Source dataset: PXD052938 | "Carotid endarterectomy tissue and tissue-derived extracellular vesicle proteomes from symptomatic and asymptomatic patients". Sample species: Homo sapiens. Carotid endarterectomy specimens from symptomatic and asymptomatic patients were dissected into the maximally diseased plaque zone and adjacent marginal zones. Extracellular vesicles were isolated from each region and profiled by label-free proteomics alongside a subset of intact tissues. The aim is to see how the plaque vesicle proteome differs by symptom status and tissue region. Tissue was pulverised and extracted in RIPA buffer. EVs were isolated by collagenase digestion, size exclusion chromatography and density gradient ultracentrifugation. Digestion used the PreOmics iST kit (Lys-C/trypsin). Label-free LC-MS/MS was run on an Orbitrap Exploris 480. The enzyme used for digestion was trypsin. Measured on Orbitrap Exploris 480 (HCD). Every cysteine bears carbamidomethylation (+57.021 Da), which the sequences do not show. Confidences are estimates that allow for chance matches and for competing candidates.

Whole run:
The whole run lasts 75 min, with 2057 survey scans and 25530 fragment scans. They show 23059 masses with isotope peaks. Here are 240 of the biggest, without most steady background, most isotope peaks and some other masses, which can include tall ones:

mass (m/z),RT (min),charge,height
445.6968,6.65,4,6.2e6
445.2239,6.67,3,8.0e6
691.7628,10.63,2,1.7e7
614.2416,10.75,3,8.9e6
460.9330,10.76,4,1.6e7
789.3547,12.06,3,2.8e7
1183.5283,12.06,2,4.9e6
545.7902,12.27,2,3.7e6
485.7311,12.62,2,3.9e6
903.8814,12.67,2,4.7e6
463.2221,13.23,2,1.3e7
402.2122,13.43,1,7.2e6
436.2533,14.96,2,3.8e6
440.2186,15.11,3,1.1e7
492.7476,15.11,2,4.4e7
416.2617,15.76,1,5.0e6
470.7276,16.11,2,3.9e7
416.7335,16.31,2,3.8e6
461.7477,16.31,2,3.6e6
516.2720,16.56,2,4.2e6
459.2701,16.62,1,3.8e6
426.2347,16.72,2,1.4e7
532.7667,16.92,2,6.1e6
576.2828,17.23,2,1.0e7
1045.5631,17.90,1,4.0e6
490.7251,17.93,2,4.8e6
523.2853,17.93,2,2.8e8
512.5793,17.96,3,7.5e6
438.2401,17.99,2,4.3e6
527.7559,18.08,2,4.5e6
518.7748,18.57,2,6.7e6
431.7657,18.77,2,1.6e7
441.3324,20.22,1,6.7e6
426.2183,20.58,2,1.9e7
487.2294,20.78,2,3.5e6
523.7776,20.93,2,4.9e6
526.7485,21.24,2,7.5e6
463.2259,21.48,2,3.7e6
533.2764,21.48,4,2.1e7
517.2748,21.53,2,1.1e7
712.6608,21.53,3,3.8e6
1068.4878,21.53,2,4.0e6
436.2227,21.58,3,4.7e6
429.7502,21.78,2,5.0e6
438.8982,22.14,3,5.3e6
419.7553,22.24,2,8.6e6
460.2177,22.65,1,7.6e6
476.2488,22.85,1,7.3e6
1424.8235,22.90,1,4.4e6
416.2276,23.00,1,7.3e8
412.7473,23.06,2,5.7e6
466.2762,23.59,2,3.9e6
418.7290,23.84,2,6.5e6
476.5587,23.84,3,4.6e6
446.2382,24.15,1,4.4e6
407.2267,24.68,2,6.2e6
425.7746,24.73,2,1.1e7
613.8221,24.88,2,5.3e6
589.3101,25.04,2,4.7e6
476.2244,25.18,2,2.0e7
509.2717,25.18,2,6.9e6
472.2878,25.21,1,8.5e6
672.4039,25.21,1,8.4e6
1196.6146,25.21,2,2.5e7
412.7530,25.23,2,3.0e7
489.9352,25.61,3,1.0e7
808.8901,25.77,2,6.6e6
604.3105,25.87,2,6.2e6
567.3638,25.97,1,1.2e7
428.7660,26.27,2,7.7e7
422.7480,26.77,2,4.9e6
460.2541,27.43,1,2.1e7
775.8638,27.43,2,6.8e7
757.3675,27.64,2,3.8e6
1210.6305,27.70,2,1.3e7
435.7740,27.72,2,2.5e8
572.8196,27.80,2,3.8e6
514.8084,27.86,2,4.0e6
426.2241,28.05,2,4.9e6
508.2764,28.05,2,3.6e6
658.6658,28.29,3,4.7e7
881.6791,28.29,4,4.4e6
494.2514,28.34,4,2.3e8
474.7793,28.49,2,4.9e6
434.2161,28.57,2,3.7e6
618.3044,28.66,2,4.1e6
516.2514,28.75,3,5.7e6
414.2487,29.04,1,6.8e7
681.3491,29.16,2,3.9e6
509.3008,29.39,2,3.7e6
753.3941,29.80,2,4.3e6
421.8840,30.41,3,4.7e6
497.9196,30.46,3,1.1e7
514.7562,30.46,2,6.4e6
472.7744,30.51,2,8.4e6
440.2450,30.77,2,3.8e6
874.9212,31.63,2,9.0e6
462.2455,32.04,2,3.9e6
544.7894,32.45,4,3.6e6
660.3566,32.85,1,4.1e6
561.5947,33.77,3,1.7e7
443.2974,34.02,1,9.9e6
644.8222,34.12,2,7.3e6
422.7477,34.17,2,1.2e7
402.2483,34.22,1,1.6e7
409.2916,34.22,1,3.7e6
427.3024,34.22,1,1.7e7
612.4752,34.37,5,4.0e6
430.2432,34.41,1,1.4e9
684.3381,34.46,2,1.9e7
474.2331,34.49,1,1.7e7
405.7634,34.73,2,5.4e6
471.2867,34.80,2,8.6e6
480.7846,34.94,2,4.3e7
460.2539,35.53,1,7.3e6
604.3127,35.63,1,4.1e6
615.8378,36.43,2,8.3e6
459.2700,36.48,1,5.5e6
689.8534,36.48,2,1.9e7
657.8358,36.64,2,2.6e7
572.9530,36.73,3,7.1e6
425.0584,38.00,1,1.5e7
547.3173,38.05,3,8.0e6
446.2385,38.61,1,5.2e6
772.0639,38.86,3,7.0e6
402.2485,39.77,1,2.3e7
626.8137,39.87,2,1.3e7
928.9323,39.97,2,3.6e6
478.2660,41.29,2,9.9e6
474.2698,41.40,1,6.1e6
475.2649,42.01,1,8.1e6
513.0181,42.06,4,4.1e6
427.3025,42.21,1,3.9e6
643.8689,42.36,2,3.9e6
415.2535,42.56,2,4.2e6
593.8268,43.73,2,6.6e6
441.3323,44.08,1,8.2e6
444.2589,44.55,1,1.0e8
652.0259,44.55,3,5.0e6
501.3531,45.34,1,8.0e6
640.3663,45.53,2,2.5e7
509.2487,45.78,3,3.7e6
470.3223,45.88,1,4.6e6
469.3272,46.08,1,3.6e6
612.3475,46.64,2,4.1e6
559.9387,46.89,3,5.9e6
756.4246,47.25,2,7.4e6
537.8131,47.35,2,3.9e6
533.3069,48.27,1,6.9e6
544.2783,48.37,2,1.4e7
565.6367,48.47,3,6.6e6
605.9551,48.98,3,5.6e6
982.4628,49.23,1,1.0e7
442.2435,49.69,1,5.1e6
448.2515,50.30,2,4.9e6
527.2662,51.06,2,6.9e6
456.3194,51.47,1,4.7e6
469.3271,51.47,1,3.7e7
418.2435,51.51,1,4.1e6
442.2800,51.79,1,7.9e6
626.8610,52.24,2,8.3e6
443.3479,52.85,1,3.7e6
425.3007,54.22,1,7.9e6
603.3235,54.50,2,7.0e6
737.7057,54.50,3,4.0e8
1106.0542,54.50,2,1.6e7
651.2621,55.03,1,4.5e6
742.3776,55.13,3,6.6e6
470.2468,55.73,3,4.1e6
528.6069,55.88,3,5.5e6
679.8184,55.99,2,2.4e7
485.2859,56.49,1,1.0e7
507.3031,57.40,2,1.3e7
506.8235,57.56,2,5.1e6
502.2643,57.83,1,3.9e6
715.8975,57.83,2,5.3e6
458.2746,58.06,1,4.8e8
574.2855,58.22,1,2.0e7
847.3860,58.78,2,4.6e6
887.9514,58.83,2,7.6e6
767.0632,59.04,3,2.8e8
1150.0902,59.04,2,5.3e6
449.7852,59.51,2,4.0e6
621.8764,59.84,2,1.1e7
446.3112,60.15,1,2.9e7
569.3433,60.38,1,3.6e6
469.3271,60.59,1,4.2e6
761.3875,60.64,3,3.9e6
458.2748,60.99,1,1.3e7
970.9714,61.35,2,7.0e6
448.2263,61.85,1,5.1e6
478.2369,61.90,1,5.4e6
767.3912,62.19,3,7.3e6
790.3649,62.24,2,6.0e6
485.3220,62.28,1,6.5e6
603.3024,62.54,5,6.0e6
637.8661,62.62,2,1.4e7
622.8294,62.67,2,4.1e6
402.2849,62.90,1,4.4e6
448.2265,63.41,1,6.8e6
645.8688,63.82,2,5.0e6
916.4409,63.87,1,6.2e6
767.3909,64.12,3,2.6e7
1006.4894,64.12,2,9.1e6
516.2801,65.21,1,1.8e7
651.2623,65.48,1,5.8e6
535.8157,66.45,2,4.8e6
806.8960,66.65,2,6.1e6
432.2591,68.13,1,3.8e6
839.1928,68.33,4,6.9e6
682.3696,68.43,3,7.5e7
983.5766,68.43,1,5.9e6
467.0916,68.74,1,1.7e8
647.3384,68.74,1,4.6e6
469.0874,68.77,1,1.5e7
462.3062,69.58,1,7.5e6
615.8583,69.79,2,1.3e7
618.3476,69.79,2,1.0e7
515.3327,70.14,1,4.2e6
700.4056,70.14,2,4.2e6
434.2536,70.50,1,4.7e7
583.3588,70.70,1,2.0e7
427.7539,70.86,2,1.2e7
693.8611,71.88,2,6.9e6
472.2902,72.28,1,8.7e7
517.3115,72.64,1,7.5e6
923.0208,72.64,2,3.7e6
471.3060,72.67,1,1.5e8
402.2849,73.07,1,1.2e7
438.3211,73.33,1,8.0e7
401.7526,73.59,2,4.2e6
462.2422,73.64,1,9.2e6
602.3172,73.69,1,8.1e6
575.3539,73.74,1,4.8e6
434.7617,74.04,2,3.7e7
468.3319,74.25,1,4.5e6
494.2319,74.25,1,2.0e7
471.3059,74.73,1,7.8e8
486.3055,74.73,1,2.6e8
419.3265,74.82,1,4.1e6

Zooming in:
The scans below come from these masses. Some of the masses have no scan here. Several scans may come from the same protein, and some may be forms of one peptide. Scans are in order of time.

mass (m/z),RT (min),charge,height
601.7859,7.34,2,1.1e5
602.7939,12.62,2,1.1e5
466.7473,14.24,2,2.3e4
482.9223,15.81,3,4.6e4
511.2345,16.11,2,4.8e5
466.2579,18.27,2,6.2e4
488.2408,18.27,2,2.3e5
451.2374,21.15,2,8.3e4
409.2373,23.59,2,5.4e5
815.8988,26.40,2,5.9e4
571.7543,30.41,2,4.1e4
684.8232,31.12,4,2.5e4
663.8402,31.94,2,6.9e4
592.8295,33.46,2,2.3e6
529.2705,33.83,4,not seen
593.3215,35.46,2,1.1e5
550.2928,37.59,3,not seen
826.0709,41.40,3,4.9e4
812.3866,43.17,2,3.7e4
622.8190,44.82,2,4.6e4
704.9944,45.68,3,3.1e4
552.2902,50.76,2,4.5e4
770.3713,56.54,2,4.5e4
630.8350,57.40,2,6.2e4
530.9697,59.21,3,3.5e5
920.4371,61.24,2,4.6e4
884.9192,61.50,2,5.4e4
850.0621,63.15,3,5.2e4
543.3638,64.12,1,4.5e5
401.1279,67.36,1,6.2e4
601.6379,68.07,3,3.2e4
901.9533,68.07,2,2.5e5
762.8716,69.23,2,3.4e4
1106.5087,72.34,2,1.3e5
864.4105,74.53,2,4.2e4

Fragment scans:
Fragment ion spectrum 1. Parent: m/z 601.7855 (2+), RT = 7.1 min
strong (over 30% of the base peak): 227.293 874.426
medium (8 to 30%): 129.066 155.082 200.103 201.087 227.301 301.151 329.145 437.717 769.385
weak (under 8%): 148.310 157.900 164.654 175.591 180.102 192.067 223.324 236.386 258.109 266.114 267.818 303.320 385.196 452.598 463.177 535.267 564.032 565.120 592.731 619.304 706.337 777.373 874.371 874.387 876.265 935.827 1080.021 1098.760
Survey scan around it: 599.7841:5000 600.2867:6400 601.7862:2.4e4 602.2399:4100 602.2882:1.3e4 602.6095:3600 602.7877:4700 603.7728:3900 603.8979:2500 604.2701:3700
Best match: AGAEPASEREVS
Estimated confidence: 99%
Runners-up: none close
Source protein: Isoform LMW of Kininogen-1 (KNG1, P01042-2) (or a close relative)
Fragment assignments:
  129.066 b2
  200.103 b3
  201.087 internal AE
  258.109 internal GAE
  301.151 a4
  329.145 b4
  437.717 y8^2
  619.304 y5
  706.337 y6
  777.373 y7
  874.426 y8

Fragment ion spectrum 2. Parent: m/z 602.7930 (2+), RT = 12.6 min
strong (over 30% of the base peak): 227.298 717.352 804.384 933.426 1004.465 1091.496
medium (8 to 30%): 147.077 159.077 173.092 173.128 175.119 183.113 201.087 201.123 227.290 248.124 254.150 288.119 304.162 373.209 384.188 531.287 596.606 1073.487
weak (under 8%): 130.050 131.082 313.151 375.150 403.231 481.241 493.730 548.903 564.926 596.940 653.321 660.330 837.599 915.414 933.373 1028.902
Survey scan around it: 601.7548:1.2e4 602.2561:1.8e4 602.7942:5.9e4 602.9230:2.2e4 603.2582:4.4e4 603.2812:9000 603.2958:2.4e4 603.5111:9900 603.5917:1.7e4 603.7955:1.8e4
Best match: ISAESGEQVER
Estimated confidence: 99%
Runners-up: none close
Source protein: Apolipoprotein L1 (APOL1, O14791)
Fragment assignments:
  131.082 internal SA-CO
  159.077 internal SA
  173.092 internal AE-CO
  173.128 a2
  175.119 y1
  183.113 b2-H2O
  201.087 internal AE
  201.123 b2
  254.150 b3-H2O
  288.119 internal SAE
  304.162 y2
  375.150 internal SAES
  403.231 y3
  493.730 y9-H2O^2
  531.287 y4
  660.330 y5
  717.352 y6
  804.384 y7
  915.414 y8-H2O
  933.426 y8
  1004.465 y9
  1073.487 y10-H2O
  1091.496 y10

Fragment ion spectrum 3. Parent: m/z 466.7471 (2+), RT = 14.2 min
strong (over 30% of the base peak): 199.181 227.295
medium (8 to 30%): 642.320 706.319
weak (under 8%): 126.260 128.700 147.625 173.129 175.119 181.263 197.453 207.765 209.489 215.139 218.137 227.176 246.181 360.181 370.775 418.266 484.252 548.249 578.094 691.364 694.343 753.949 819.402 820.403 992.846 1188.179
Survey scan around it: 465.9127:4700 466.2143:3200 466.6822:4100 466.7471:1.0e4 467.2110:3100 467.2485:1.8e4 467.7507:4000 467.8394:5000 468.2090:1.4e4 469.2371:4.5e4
Best match: IIEEICR
Estimated confidence: 25%
Runners-up: IISAPEM[Oxidation]R 25%; IISAP[Oxidation]EMR 5%
Fragment assignments under the best match:
  175.119 y1
  199.181 a2
  227.176 b2
  706.319 y5
  819.402 y6

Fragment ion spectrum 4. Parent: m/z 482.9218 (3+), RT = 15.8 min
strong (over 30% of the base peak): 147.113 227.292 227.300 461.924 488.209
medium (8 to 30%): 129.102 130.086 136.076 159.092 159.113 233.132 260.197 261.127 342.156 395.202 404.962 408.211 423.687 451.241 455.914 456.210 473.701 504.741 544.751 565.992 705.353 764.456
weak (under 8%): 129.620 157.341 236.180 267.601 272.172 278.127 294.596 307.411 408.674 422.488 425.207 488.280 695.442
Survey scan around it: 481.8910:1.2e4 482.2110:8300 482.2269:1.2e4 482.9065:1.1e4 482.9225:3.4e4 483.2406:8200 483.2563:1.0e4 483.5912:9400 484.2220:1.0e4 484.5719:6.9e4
Best match: RNHM[Oxidation]QYEIVIK
Estimated confidence: 99%
Runners-up: none close
Source protein: Inter-alpha-trypsin inhibitor heavy chain H1 (ITIH1, P19827)
Fragment assignments:
  129.102 y1-H2O
  130.086 y1-NH3
  136.076 imm Y
  147.113 y1
  260.197 y2
  278.127 b4^2
  342.156 b5^2
  408.211 b3
  423.687 b6^2
  488.209 b7^2
  544.751 b8^2
  764.456 y6

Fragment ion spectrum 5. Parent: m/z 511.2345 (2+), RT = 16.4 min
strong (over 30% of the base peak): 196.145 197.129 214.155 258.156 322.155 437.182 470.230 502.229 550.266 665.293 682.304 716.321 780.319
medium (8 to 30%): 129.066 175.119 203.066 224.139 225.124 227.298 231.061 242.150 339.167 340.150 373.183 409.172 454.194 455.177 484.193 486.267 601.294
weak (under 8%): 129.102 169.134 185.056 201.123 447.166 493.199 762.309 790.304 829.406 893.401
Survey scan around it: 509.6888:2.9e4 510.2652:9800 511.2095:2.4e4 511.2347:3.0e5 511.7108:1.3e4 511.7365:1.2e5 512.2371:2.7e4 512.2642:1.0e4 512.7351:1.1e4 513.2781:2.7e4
Best match: QLDDLN[Deamidated]M[Oxidation]R
Estimated confidence: 99%
Runners-up: none close
Source protein: Utrophin (UTRN, P46939)
Fragment assignments:
  175.119 y1
  203.066 internal DD-CO
  214.155 a2
  224.139 b2-H2O
  225.124 b2-NH3
  231.061 internal DD
  242.150 b2
  258.156 y2-CH4SO
  322.155 y2
  339.167 b3-H2O
  340.150 b3-NH3
  373.183 y3-CH4SO
  437.182 y3
  454.194 b4-H2O
  455.177 b4-NH3
  486.267 y4-CH4SO
  502.229 prec-H2O^2
  550.266 y4
  601.294 y5-CH4SO
  665.293 y5
  682.304 b6-H2O
  716.321 y6-CH4SO
  762.309 y6-H2O
  780.319 y6
  829.406 y7-CH4SO
  893.401 y7

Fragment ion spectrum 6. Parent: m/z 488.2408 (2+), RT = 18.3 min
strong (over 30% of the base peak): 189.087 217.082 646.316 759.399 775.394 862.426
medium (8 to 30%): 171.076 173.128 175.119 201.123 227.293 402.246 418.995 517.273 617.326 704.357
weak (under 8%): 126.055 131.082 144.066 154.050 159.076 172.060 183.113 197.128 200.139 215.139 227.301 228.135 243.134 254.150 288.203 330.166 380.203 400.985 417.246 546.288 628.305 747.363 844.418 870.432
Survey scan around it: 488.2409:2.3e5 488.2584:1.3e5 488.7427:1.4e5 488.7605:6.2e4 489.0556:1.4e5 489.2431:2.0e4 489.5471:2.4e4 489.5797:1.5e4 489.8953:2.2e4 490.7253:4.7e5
Best match: SELEDNIR
Estimated confidence: 99%
Runners-up: none close
Source protein: Apolipoprotein L1 (APOL1, O14791)
Fragment assignments:
  175.119 y1
  189.087 a2
  200.139 internal NI-CO
  215.139 internal EL-CO
  217.082 b2
  228.135 internal NI
  243.134 internal EL
  288.203 y2
  330.166 b3
  380.203 y6^2
  402.246 y3
  517.273 y4
  628.305 y5-H2O
  646.316 y5
  759.399 y6
  870.432 y7-H2O
Likely co-fragmented peptide: ISASAEELR (2+, m/z 488.26): b2 201.123, y3 417.246, y4 546.288, y5 617.326, y6 704.357, y7 775.394, y8 862.426

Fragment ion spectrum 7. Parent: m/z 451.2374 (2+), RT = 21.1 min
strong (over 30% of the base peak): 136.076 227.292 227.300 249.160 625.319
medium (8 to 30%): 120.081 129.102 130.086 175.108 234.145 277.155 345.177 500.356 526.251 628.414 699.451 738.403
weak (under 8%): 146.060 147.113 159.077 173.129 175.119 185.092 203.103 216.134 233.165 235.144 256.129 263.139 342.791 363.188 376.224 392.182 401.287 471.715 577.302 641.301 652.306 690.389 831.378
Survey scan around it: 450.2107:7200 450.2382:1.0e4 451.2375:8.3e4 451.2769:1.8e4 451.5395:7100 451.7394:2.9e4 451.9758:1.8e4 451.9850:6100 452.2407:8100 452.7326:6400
Best match: YLVYESK
Estimated confidence: 99%
Runners-up: none close
Source protein: Apolipoprotein L1 (APOL1, O14791)
Fragment assignments:
  129.102 y1-H2O
  130.086 y1-NH3
  136.076 imm Y
  147.113 y1
  216.134 y2-H2O
  234.145 y2
  235.144 internal VY-CO
  249.160 a2
  263.139 internal VY
  277.155 b2
  345.177 y3-H2O
  363.188 y3
  376.224 b3
  392.182 internal VYE
  526.251 y4
  625.319 y5
  738.403 y6

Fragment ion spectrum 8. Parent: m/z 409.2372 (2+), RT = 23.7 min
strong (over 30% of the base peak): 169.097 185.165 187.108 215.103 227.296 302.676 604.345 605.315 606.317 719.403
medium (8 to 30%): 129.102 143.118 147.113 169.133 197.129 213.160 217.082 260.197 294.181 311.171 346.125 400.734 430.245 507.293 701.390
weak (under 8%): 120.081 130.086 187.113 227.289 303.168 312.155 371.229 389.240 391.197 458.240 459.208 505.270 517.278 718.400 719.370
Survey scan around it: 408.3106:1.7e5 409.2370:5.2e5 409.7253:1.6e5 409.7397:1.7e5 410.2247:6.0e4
Best match: not identified

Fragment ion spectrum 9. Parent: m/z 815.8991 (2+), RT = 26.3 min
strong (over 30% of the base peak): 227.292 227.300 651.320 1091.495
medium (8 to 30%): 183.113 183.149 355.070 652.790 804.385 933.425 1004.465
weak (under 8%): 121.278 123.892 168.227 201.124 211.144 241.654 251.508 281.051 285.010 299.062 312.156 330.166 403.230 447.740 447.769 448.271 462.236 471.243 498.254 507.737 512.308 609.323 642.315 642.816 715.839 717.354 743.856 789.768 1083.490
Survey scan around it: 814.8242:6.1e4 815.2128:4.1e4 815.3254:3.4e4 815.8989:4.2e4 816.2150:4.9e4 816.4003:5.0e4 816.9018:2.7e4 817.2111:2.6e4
Compared with scan 2, this peptide measures about 426.21 Da heavier. Shared peaks include that scan's y3, y6, y7, y8, y9 and y10.
Best match: VTEPISAESGEQVER
Estimated confidence: 99%
Runners-up: none close
Source protein: Apolipoprotein L1 (APOL1, O14791)
Fragment assignments:
  183.113 b2-H2O
  201.124 b2
  312.156 b3-H2O
  330.166 b3
  403.230 y3
  498.254 internal PISAE
  609.323 b6-H2O
  642.315 y5-H2O
  651.320 y12^2
  715.839 y13^2
  717.354 y6
  804.385 y7
  933.425 y8
  1004.465 y9
  1091.495 y10

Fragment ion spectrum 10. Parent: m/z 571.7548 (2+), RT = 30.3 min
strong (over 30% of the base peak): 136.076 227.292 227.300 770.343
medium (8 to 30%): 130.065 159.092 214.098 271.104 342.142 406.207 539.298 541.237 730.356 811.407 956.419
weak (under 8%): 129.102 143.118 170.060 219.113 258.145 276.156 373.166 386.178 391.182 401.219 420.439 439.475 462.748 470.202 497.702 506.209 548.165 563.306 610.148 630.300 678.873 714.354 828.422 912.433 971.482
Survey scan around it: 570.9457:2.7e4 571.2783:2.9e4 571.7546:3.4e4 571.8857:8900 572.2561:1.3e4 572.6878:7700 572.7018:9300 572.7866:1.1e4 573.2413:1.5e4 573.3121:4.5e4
Best match: WWTQAQAHD
Estimated confidence: 99%
Runners-up: none close
Source protein: Apolipoprotein L1 (APOL1, O14791)
Fragment assignments:
  159.092 imm W
  271.104 y2
  342.142 y3
  373.166 b2
  470.202 y4
  541.237 y5
  770.343 y7
  956.419 y8

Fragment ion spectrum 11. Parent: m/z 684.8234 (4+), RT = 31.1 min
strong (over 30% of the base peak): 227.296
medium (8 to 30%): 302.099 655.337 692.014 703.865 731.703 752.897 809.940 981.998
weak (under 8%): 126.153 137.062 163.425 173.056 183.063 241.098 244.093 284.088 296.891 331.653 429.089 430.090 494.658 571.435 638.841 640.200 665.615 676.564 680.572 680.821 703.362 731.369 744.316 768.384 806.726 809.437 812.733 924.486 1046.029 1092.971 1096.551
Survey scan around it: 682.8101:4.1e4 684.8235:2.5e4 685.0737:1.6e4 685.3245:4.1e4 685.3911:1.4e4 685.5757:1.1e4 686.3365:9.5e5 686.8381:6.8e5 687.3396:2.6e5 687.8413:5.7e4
Best match: DGEDQTQDTELVETRPAGDRTFQK
Estimated confidence: 90%
Runners-up: none close
Source protein: HLA class I histocompatibility antigen, B alpha chain (HLA-B, P01889)
Fragment assignments:
  173.056 b2
  244.093 internal AGD
  284.088 b3-H2O
  302.099 b3
  638.841 y11^2
  680.572 prec-NH3^4
  680.821 prec-NH3^4 M+1
  703.362 y12^2
  703.865 y12^2 M+1
  731.369 y19^3
  731.703 y19^3 M+1
  752.897 y13^2
  809.437 y14^2
  924.486 y16^2
  981.998 y17^2
  1046.029 y18^2
  1096.551 y19^2

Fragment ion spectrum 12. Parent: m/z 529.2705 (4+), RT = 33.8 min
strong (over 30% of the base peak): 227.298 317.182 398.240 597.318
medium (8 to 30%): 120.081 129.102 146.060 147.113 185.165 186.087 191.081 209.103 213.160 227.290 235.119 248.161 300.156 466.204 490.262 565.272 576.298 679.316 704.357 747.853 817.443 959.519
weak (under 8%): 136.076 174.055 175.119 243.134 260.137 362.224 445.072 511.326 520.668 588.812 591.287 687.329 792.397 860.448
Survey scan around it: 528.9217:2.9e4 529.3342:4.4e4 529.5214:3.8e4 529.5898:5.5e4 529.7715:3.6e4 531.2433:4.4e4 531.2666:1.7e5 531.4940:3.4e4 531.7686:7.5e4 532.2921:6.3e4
Best match: AHQEVNLEPHVQEIEVSR
Estimated confidence: 99%
Runners-up: none close
Source protein: Plasminogen (PLG, P00747)
Fragment assignments:
  175.119 y1
  209.103 b2
  466.204 b4
  490.262 y4
  565.272 b5
  591.287 internal PHVQE
  597.318 y10^2
  679.316 b6
  747.853 b13-NH3^2
  792.397 b7
  860.448 y7
  959.519 y8

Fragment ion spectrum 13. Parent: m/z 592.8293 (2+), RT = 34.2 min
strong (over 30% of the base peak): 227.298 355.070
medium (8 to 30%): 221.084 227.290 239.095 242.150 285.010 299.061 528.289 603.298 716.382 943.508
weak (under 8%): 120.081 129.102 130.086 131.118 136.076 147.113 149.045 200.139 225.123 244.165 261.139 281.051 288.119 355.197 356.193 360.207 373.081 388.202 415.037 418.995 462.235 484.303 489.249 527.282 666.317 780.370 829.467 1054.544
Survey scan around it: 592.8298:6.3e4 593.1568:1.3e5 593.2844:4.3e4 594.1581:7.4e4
Best match: IQNILTEEPK
Estimated confidence: 99%
Runners-up: none close
Source protein: Serum paraoxonase/arylesterase 1 (PON1, P27169)
Fragment assignments:
  129.102 y1-H2O
  130.086 y1-NH3
  147.113 y1
  225.123 b2-NH3
  242.150 b2
  244.165 y2
  355.197 y3-H2O
  356.193 b3
  527.282 y9-H2O^2
  603.298 y5
  716.382 y6
  829.467 y7
  943.508 y8
  1054.544 y9-NH3

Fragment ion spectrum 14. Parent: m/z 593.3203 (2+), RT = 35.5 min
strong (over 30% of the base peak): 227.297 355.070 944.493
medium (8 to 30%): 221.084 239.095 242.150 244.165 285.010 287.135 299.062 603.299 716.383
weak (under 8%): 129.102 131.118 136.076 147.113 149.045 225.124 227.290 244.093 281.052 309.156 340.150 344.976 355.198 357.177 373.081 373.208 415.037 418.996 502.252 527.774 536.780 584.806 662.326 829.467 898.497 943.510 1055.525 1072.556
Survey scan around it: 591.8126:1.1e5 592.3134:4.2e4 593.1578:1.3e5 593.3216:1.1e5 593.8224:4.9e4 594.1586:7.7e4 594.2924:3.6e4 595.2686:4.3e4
Against scan 13, the neutral mass is about 0.98 Da heavier. Shared peaks include scan 13's b2, y1, y2, y5, y6 and y7. Shifted by that mass: that scan's b3 to 357.177, y8 to 944.493.
Best match: IQN[Deamidated]ILTEEPK
Estimated confidence: 99%
Runners-up: none close
Source protein: Serum paraoxonase/arylesterase 1 (PON1, P27169)
Fragment assignments:
  129.102 y1-H2O
  147.113 y1
  225.124 b2-NH3
  242.150 b2
  244.165 y2
  340.150 b3-NH3
  355.198 y3-H2O
  357.177 b3
  373.208 y3
  502.252 y4
  527.774 y9-H2O^2
  536.780 y9^2
  584.806 prec-NH3^2
  603.299 y5
  716.383 y6
  829.467 y7
  944.493 y8
  1055.525 y9-NH3
  1072.556 y9

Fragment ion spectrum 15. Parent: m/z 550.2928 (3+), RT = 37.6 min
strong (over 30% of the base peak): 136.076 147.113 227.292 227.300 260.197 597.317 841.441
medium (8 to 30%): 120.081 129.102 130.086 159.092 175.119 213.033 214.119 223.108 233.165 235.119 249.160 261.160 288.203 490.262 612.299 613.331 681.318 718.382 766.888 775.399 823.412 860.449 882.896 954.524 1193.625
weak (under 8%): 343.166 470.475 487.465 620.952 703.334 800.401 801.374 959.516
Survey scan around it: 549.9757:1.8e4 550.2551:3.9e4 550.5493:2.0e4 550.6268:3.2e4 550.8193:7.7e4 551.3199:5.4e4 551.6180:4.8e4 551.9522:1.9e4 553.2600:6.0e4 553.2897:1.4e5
Against scan 12, the neutral mass is about 465.20 Da lighter. Shared peaks include scan 12's y1, y4, y7, y8 and y10^2. Moved by the same mass: that scan's b6 to 214.119 (b2 here).
Best match: VNLEPHVQEIEVSR
Estimated confidence: 99%
Runners-up: none close
Source protein: Plasminogen (PLG, P00747)
Fragment assignments:
  175.119 y1
  214.119 b2
  490.262 y4
  597.317 y10^2
  718.382 y12^2
  766.888 y13-NH3^2
  775.399 y13^2
  860.449 y7
  959.516 y8
  1193.625 y10

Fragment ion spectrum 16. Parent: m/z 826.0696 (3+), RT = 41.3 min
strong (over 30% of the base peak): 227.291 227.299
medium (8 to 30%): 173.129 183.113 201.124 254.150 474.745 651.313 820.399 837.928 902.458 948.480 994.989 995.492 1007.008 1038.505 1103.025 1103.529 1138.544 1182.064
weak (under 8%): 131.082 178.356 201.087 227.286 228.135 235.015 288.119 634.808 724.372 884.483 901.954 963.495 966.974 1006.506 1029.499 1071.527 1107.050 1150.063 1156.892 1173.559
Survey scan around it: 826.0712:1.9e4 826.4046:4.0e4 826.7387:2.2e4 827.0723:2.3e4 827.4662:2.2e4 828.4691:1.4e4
Best match: ISAESGEQVERVNEPSILEM[Oxidation]SR
Estimated confidence: 90%
Runners-up: none close
Source protein: Apolipoprotein L1 (APOL1, O14791)
Fragment assignments:
  173.129 a2
  183.113 b2-H2O
  201.087 internal AE
  201.124 b2
  228.135 internal QV
  254.150 b3-H2O
  288.119 internal SAE
  474.745 y8^2
  634.808 b12-NH3^2
  651.313 y5
  820.399 prec-NH3^3
  837.928 y14^2
  884.483 y8-CH4SO
  901.954 y15^2
  902.458 y15^2 M+1
  948.480 y8
  994.989 y17^2
  995.492 y17^2 M+1
  1006.506 y18-CH4SO^2
  1007.008 y18-CH4SO^2 M+1
  1029.499 y18-H2O^2
  1038.505 y18^2
  1103.025 y19^2
  1103.529 y19^2 M+1
  1138.544 y20^2
  1150.063 y21-CH4SO^2
  1173.559 y10-H2O
  1182.064 y21^2

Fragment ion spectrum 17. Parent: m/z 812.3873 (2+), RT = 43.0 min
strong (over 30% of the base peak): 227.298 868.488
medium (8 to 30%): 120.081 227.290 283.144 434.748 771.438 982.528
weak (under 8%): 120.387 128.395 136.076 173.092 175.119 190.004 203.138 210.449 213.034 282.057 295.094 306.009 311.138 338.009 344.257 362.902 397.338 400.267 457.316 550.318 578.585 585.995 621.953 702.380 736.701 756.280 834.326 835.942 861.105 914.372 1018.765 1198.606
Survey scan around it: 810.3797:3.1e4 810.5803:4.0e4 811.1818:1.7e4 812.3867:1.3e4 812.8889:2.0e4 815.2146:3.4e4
Best match: FYDSENPPASEVLR
Estimated confidence: 90%
Runners-up: none close
Source protein: Serum paraoxonase/arylesterase 1 (PON1, P27169)
Fragment assignments:
  120.081 imm F
  136.076 imm Y
  175.119 y1
  283.144 a2
  311.138 b2
  434.748 y8^2
  756.280 b6
  771.438 y7
  868.488 y8
  982.528 y9
  1198.606 y11

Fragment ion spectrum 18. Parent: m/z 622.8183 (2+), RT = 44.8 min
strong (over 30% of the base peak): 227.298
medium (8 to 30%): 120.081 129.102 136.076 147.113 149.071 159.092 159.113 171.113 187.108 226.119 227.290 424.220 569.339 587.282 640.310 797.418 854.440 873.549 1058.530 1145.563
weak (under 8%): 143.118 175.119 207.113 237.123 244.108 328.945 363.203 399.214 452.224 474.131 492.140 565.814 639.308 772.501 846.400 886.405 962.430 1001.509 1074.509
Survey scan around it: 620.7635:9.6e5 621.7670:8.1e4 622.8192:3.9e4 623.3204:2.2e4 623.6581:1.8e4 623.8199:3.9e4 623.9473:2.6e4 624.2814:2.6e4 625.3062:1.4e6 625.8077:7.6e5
Best match: VSGFGPIYNYK
Estimated confidence: 99%
Runners-up: none close
Source protein: C4b-binding protein alpha chain (C4BPA, P04003)
Fragment assignments:
  120.081 imm F
  129.102 y1-H2O
  136.076 imm Y
  147.113 y1
  159.113 a2
  187.108 b2
  226.119 b3-H2O
  399.214 y6^2
  424.220 y3
  587.282 y4
  797.418 y6
  854.440 y7
  1001.509 y8
  1058.530 y9
  1145.563 y10

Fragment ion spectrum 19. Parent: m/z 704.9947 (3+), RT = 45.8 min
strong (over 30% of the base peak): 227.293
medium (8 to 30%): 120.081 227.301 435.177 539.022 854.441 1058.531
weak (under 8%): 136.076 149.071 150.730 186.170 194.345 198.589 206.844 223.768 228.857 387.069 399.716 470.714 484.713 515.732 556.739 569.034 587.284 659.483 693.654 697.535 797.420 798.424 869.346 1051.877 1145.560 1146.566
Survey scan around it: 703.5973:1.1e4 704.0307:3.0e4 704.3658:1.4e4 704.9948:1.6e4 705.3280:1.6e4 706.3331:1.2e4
Against scan 18, this peptide measures about 868.34 Da heavier. Shared peaks include scan 18's y4, y6, y7, y9 and y10.
Best match: PDVSHGEM[Oxidation]VSGFGPIYNYK
Estimated confidence: 65%
Runners-up: P[Oxidation]DVSHGEMVSGFGPIYNYK 20%
Source protein: C4b-binding protein alpha chain (C4BPA, P04003)
Fragment assignments under the best match:
  120.081 imm F
  136.076 imm Y
  435.177 b8^2
  484.713 b9^2
  556.739 b11^2
  587.284 y4
  797.420 y6
  854.441 y7
  869.346 b8
  1058.531 y9
  1145.560 y10
  1146.566 y10 M+1

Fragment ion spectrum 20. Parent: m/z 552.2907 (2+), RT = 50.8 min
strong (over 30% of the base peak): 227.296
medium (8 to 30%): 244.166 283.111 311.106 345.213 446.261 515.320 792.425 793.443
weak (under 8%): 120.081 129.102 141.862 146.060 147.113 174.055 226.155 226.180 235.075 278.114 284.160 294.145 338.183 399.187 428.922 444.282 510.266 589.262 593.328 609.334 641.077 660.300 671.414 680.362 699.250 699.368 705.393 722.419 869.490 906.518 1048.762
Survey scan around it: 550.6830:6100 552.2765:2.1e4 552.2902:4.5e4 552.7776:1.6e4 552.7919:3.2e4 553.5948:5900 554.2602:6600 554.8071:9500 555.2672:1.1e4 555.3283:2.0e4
Best match: DPYGGVAP[Oxidation]ALK
Estimated confidence: 35%
Runners-up: none close
Source protein: Butyrophilin subfamily 2 member A1 (BTN2A1, Q7KYR7), if the peptide is right
Fragment assignments:
  129.102 y1-H2O
  147.113 y1
  444.282 y4
  515.320 y5
  589.262 b6
  660.300 b7
  671.414 y7

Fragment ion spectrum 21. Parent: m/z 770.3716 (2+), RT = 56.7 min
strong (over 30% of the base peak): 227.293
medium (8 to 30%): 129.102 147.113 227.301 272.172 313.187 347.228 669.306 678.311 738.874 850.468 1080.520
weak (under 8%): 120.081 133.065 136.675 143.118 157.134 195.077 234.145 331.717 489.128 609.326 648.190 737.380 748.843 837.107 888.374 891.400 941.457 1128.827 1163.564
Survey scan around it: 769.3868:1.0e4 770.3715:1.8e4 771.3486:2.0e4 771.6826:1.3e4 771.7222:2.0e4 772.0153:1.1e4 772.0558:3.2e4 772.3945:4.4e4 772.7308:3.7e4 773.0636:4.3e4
Best match: LAQM[Oxidation]DDLQDFLSK
Estimated confidence: 99%
Runners-up: none close
Source protein: Inter-alpha-trypsin inhibitor heavy chain H2 (ITIH2, P19823)
Fragment assignments:
  120.081 imm F
  129.102 y1-H2O
  147.113 y1
  157.134 a2
  234.145 y2
  313.187 b3
  347.228 y3
  609.326 y5
  669.306 y11-H2O^2
  678.311 y11^2
  737.380 y6
  850.468 y7
  1080.520 y9
  1163.564 y10-CH4SO

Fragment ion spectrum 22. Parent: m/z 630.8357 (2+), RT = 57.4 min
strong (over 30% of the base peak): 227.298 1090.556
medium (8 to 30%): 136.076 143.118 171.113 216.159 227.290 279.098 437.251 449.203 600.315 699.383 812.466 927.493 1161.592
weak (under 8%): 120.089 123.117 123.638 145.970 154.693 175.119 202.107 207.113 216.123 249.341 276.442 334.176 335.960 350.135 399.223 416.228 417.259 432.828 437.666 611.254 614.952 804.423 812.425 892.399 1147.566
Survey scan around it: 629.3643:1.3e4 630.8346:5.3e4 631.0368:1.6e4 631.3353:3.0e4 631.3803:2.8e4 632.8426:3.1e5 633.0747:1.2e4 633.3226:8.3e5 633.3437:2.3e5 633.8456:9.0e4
Best match: VAYDLVYYVR
Estimated confidence: 99%
Runners-up: none close
Source protein: IgGFc-binding protein (FCGBP, Q9Y6R7)
Fragment assignments:
  136.076 imm Y
  143.118 a2
  171.113 b2
  175.119 y1
  279.098 internal YD
  334.176 b3
  350.135 internal AYD
  437.251 y3
  449.203 b4
  600.315 y4
  699.383 y5
  812.466 y6
  927.493 y7
  1090.556 y8
  1161.592 y9

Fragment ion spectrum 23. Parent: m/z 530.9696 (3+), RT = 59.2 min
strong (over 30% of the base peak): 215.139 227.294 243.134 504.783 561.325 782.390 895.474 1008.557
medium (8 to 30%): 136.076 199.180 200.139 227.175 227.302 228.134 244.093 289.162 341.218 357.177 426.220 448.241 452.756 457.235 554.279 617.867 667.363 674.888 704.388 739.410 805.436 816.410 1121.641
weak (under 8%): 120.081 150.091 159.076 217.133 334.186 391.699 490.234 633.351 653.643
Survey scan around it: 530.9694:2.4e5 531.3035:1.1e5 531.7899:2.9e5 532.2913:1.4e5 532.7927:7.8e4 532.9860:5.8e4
Best match: LENLLLLDLQHNR
Estimated confidence: 99%
Runners-up: none close
Source protein: Prolargin (PRELP, P51888)
Fragment assignments:
  199.180 internal LL-CO
  200.139 internal NL-CO
  215.139 a2
  227.175 internal LL
  228.134 internal NL
  243.134 b2
  244.093 internal EN
  289.162 y2
  334.186 y5^2
  341.218 internal NLL
  357.177 b3
  391.699 y6^2
  426.220 y3
  448.241 y7^2
  504.783 y8^2
  554.279 y4
  561.325 y9^2
  617.867 y10^2
  667.363 y5
  674.888 y11^2
  739.410 y12^2
  782.390 y6
  895.474 y7
  1008.557 y8
  1121.641 y9

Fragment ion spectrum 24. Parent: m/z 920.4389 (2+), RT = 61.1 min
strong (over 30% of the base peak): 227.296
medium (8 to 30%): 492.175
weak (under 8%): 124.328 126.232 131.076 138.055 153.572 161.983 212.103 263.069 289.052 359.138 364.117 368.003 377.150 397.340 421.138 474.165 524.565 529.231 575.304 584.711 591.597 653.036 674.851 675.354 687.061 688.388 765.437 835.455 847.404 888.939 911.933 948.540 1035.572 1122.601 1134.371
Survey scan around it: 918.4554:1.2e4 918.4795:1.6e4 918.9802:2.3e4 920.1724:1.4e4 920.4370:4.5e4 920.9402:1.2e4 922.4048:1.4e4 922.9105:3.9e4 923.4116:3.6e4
Best match: AGTM[Oxidation]DPESSIFIEDAIK
Estimated confidence: 99%
Runners-up: none close
Source protein: Apolipoprotein L1 (APOL1, O14791)
Fragment assignments:
  212.103 b3-H2O
  359.138 b4-H2O
  364.117 internal TM[Oxidation]D
  377.150 b4
  421.138 internal GTM[Oxidation]D
  474.165 b5-H2O
  492.175 b5
  575.304 y5
  674.851 y12^2
  675.354 y12^2 M+1
  688.388 y6
  835.455 y7
  847.404 y15-H2O^2
  911.933 prec-NH3^2
  948.540 y8
  1035.572 y9
  1122.601 y10

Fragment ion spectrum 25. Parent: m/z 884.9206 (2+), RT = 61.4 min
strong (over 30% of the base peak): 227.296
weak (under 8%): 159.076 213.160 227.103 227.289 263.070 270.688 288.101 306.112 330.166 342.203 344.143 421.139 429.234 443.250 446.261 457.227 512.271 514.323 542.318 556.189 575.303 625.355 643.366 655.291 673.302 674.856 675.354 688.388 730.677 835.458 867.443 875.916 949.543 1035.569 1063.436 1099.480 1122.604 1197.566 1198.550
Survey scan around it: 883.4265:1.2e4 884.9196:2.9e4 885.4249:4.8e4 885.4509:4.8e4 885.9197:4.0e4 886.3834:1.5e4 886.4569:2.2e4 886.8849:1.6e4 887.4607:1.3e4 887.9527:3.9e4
Compared with scan 24, this peptide measures about 71.04 Da lighter. The peaks in common include that scan's y5, y6, y7, y9, y10 and y12^2. Moved by the same mass: scan 24's b4 to 306.112 (b3 here), b5 to 421.139 (b4 here).
Best match: GTM[Oxidation]DPESSIFIEDAIK
Estimated confidence: 99%
Runners-up: none close
Source protein: Apolipoprotein L1 (APOL1, O14791)
Fragment assignments:
  159.076 b2
  288.101 b3-H2O
  306.112 b3
  421.139 b4
  429.234 y4-NH3
  446.261 y4
  575.303 y5
  674.856 y12^2
  675.354 y12^2 M+1
  688.388 y6
  835.458 y7
  875.916 prec-H2O^2
  1035.569 y9
  1063.436 b10-H2O
  1122.604 y10

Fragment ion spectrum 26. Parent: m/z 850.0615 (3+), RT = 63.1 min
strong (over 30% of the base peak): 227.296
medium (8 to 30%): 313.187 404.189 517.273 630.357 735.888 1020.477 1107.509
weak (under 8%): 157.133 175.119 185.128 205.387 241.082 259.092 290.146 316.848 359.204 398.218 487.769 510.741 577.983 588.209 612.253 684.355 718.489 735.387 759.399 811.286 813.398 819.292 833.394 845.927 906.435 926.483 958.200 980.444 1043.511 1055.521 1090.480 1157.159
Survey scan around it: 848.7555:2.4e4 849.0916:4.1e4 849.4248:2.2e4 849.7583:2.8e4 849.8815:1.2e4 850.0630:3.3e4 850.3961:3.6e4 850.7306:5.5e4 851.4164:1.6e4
Best match: IAQLEEELEEEQSNM[Oxidation]ELLNDR
Estimated confidence: 99%
Runners-up: none close
Source protein: Myosin-10 (MYH10, P35580)
Fragment assignments:
  157.133 a2
  175.119 y1
  185.128 b2
  290.146 y2
  313.187 b3
  404.189 y3
  510.741 y8^2
  517.273 y4
  630.357 y5
  684.355 b6
  759.399 y6
  813.398 b7
  906.435 y7
  926.483 b8
  1020.477 y8
  1043.511 y9-CH4SO
  1055.521 b9
  1090.480 y9-NH3
  1107.509 y9

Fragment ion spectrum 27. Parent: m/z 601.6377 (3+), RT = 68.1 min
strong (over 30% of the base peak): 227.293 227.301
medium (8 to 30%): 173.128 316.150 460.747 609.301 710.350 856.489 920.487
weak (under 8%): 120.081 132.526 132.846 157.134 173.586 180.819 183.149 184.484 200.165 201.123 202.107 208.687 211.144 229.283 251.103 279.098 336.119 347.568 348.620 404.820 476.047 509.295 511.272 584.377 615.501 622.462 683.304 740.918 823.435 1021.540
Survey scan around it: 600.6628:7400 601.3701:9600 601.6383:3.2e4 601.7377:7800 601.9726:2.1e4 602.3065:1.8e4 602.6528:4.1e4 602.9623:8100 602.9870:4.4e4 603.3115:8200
Best match: SLDYGFVTPLTSM[Oxidation]SIR
Estimated confidence: 99%
Runners-up: none close
Source protein: Inter-alpha-trypsin inhibitor heavy chain H1 (ITIH1, P19827)
Fragment assignments:
  120.081 imm F
  173.128 a2
  201.123 b2
  316.150 b3
  336.119 internal DYG
  460.747 y8^2
  511.272 y9^2
  609.301 y5
  683.304 b6
  710.350 y6
  823.435 y7
  856.489 y8-CH4SO
  920.487 y8
  1021.540 y9

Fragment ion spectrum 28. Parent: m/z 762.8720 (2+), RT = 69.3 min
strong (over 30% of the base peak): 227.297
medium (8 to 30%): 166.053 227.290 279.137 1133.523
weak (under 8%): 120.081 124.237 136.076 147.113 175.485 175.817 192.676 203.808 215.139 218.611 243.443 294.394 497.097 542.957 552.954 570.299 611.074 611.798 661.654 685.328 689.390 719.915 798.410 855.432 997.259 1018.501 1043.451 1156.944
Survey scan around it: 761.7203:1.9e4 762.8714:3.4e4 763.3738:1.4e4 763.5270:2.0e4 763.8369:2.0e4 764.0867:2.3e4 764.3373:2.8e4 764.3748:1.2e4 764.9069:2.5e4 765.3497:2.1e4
Best match: GRDGAIDLGYDLLM[Oxidation]
Estimated confidence: 99%
Runners-up: none close
Source protein: Apolipoprotein F (APOF, Q13790)
Fragment assignments:
  136.076 imm Y
  166.053 y1
  215.139 y2-CH4SO
  279.137 y2
  570.299 b6
  685.328 b7
  798.410 b8
  855.432 b9
  1018.501 b10
  1133.523 b11

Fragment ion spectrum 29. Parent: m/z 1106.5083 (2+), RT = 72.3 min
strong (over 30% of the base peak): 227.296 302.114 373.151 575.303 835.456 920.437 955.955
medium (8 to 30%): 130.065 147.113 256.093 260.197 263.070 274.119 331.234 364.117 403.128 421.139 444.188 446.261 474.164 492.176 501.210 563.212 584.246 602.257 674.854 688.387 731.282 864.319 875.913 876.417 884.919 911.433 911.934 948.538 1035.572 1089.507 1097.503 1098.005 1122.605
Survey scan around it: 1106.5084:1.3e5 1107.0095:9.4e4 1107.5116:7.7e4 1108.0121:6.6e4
Relative to scan 24, this peptide measures about 372.14 Da heavier. The peaks in common include scan 24's y5, y6, y7, y8, y9, y10 and y12^2. Shifted by that mass: that scan's b5 to 864.319 (b8 here).
Best match: DWAAGTM[Oxidation]DPESSIFIEDAIK
Estimated confidence: 99%
Runners-up: none close
Source protein: Apolipoprotein L1 (APOL1, O14791)
Fragment assignments:
  147.113 y1
  260.197 y2
  263.070 internal M[Oxidation]D
  274.119 a2
  302.114 b2
  331.234 y3
  364.117 internal TM[Oxidation]D
  373.151 b3
  421.139 internal GTM[Oxidation]D
  444.188 b4
  446.261 y4
  501.210 b5
  575.303 y5
  584.246 b6-H2O
  602.257 b6
  674.854 y12^2
  688.387 y6
  731.282 b7-H2O
  835.456 y7
  864.319 b8
  875.913 y16-H2O^2
  876.417 y16-H2O^2 M+1
  884.919 y16^2
  911.433 y17-H2O^2
  911.934 y17-H2O^2 M+1
  920.437 y17^2
  948.538 y8
  955.955 y18^2
  1035.572 y9
  1097.503 prec-H2O^2
  1098.005 prec-NH3^2
  1122.605 y10

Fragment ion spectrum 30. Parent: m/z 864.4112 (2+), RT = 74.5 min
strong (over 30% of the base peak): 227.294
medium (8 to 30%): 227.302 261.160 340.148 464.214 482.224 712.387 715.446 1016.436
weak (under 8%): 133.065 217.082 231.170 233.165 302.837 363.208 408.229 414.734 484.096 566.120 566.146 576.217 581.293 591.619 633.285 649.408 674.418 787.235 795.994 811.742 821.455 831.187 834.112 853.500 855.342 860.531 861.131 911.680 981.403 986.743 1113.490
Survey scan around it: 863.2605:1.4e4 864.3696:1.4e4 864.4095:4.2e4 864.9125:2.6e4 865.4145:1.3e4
Best match: IFFYDSENPPASEVL
Estimated confidence: 85%
Runners-up: none close
Source protein: Serum paraoxonase/arylesterase 1 (PON1, P27169)
Fragment assignments:
  231.170 y2
  233.165 a2
  261.160 b2
  408.229 b3
  482.224 internal PPASE
  581.293 internal PPASEV
  712.387 y7
  1016.436 b8
  1113.490 b9

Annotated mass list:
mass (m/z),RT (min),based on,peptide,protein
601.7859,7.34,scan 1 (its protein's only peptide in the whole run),AGAEPASEREVS,KNG1 (or a close relative) (rests on one peptide)
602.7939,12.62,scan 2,ISAESGEQVER,APOL1
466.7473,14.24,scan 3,IIEEICR (only a guess),-
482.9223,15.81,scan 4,RNHM[Oxidation]QYEIVIK,ITIH1
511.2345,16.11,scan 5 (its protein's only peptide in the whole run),QLDDLN[Deamidated]M[Oxidation]R,UTRN (rests on one peptide)
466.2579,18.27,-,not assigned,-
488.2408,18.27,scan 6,SELEDNIR,APOL1
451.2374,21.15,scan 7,YLVYESK,APOL1
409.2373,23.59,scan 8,not assigned,-
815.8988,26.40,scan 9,VTEPISAESGEQVER,APOL1
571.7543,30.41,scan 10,WWTQAQAHD,APOL1
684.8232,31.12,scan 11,DGEDQTQDTELVETRPAGDRTFQK,HLA-B
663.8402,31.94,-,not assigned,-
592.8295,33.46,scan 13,IQNILTEEPK,PON1
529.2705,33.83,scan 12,AHQEVNLEPHVQEIEVSR,PLG
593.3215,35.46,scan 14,IQN[Deamidated]ILTEEPK,PON1
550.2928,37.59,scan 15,VNLEPHVQEIEVSR,PLG
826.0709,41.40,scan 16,ISAESGEQVERVNEPSILEM[Oxidation]SR,APOL1
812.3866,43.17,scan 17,FYDSENPPASEVLR,PON1
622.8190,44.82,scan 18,VSGFGPIYNYK,C4BPA
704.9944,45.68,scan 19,PDVSHGEM[Oxidation]VSGFGPIYNYK (site uncertain),C4BPA
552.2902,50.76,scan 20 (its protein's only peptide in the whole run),DPYGGVAP[Oxidation]ALK (only a guess),"BTN2A1, if the peptide is right (rests on one peptide)"
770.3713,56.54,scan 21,LAQM[Oxidation]DDLQDFLSK,ITIH2
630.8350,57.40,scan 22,VAYDLVYYVR,FCGBP
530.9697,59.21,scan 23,LENLLLLDLQHNR,PRELP
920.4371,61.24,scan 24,AGTM[Oxidation]DPESSIFIEDAIK,APOL1
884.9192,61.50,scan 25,GTM[Oxidation]DPESSIFIEDAIK,APOL1
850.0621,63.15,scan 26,IAQLEEELEEEQSNM[Oxidation]ELLNDR,MYH10
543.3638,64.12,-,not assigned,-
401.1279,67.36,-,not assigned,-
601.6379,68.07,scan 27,SLDYGFVTPLTSM[Oxidation]SIR,ITIH1
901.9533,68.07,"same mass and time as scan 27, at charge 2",SLDYGFVTPLTSM[Oxidation]SIR,ITIH1
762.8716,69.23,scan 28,GRDGAIDLGYDLLM[Oxidation],APOF
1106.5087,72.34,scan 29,DWAAGTM[Oxidation]DPESSIFIEDAIK,APOL1
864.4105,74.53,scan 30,IFFYDSENPPASEVL,PON1

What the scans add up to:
- Scans 2, 6, 7, 9, 10, 16, 24, 25 and 29: 9 peptides of Apolipoprotein L1 (APOL1, O14791). These scans cover residues 54-73, 149-156, 234-242, 306-331 and 351-357 of its 398 residues.
- Scans 4 and 27: 2 peptides of Inter-alpha-trypsin inhibitor heavy chain H1 (ITIH1, P19827). These scans cover residues 170-180 and 597-612 of its 911 residues.
- Scans 12 and 15: 2 peptides of Plasminogen (PLG, P00747). These scans cover residues 639-656 of its 810 residues.
- Scans 13, 14, 17 and 30: 3 peptides of Serum paraoxonase/arylesterase 1 (PON1, P27169). These scans cover residues 291-316 of its 355 residues.
- Scans 18 and 19: 2 peptides of C4b-binding protein alpha chain (C4BPA, P04003). These scans cover residues 242-260 of its 597 residues.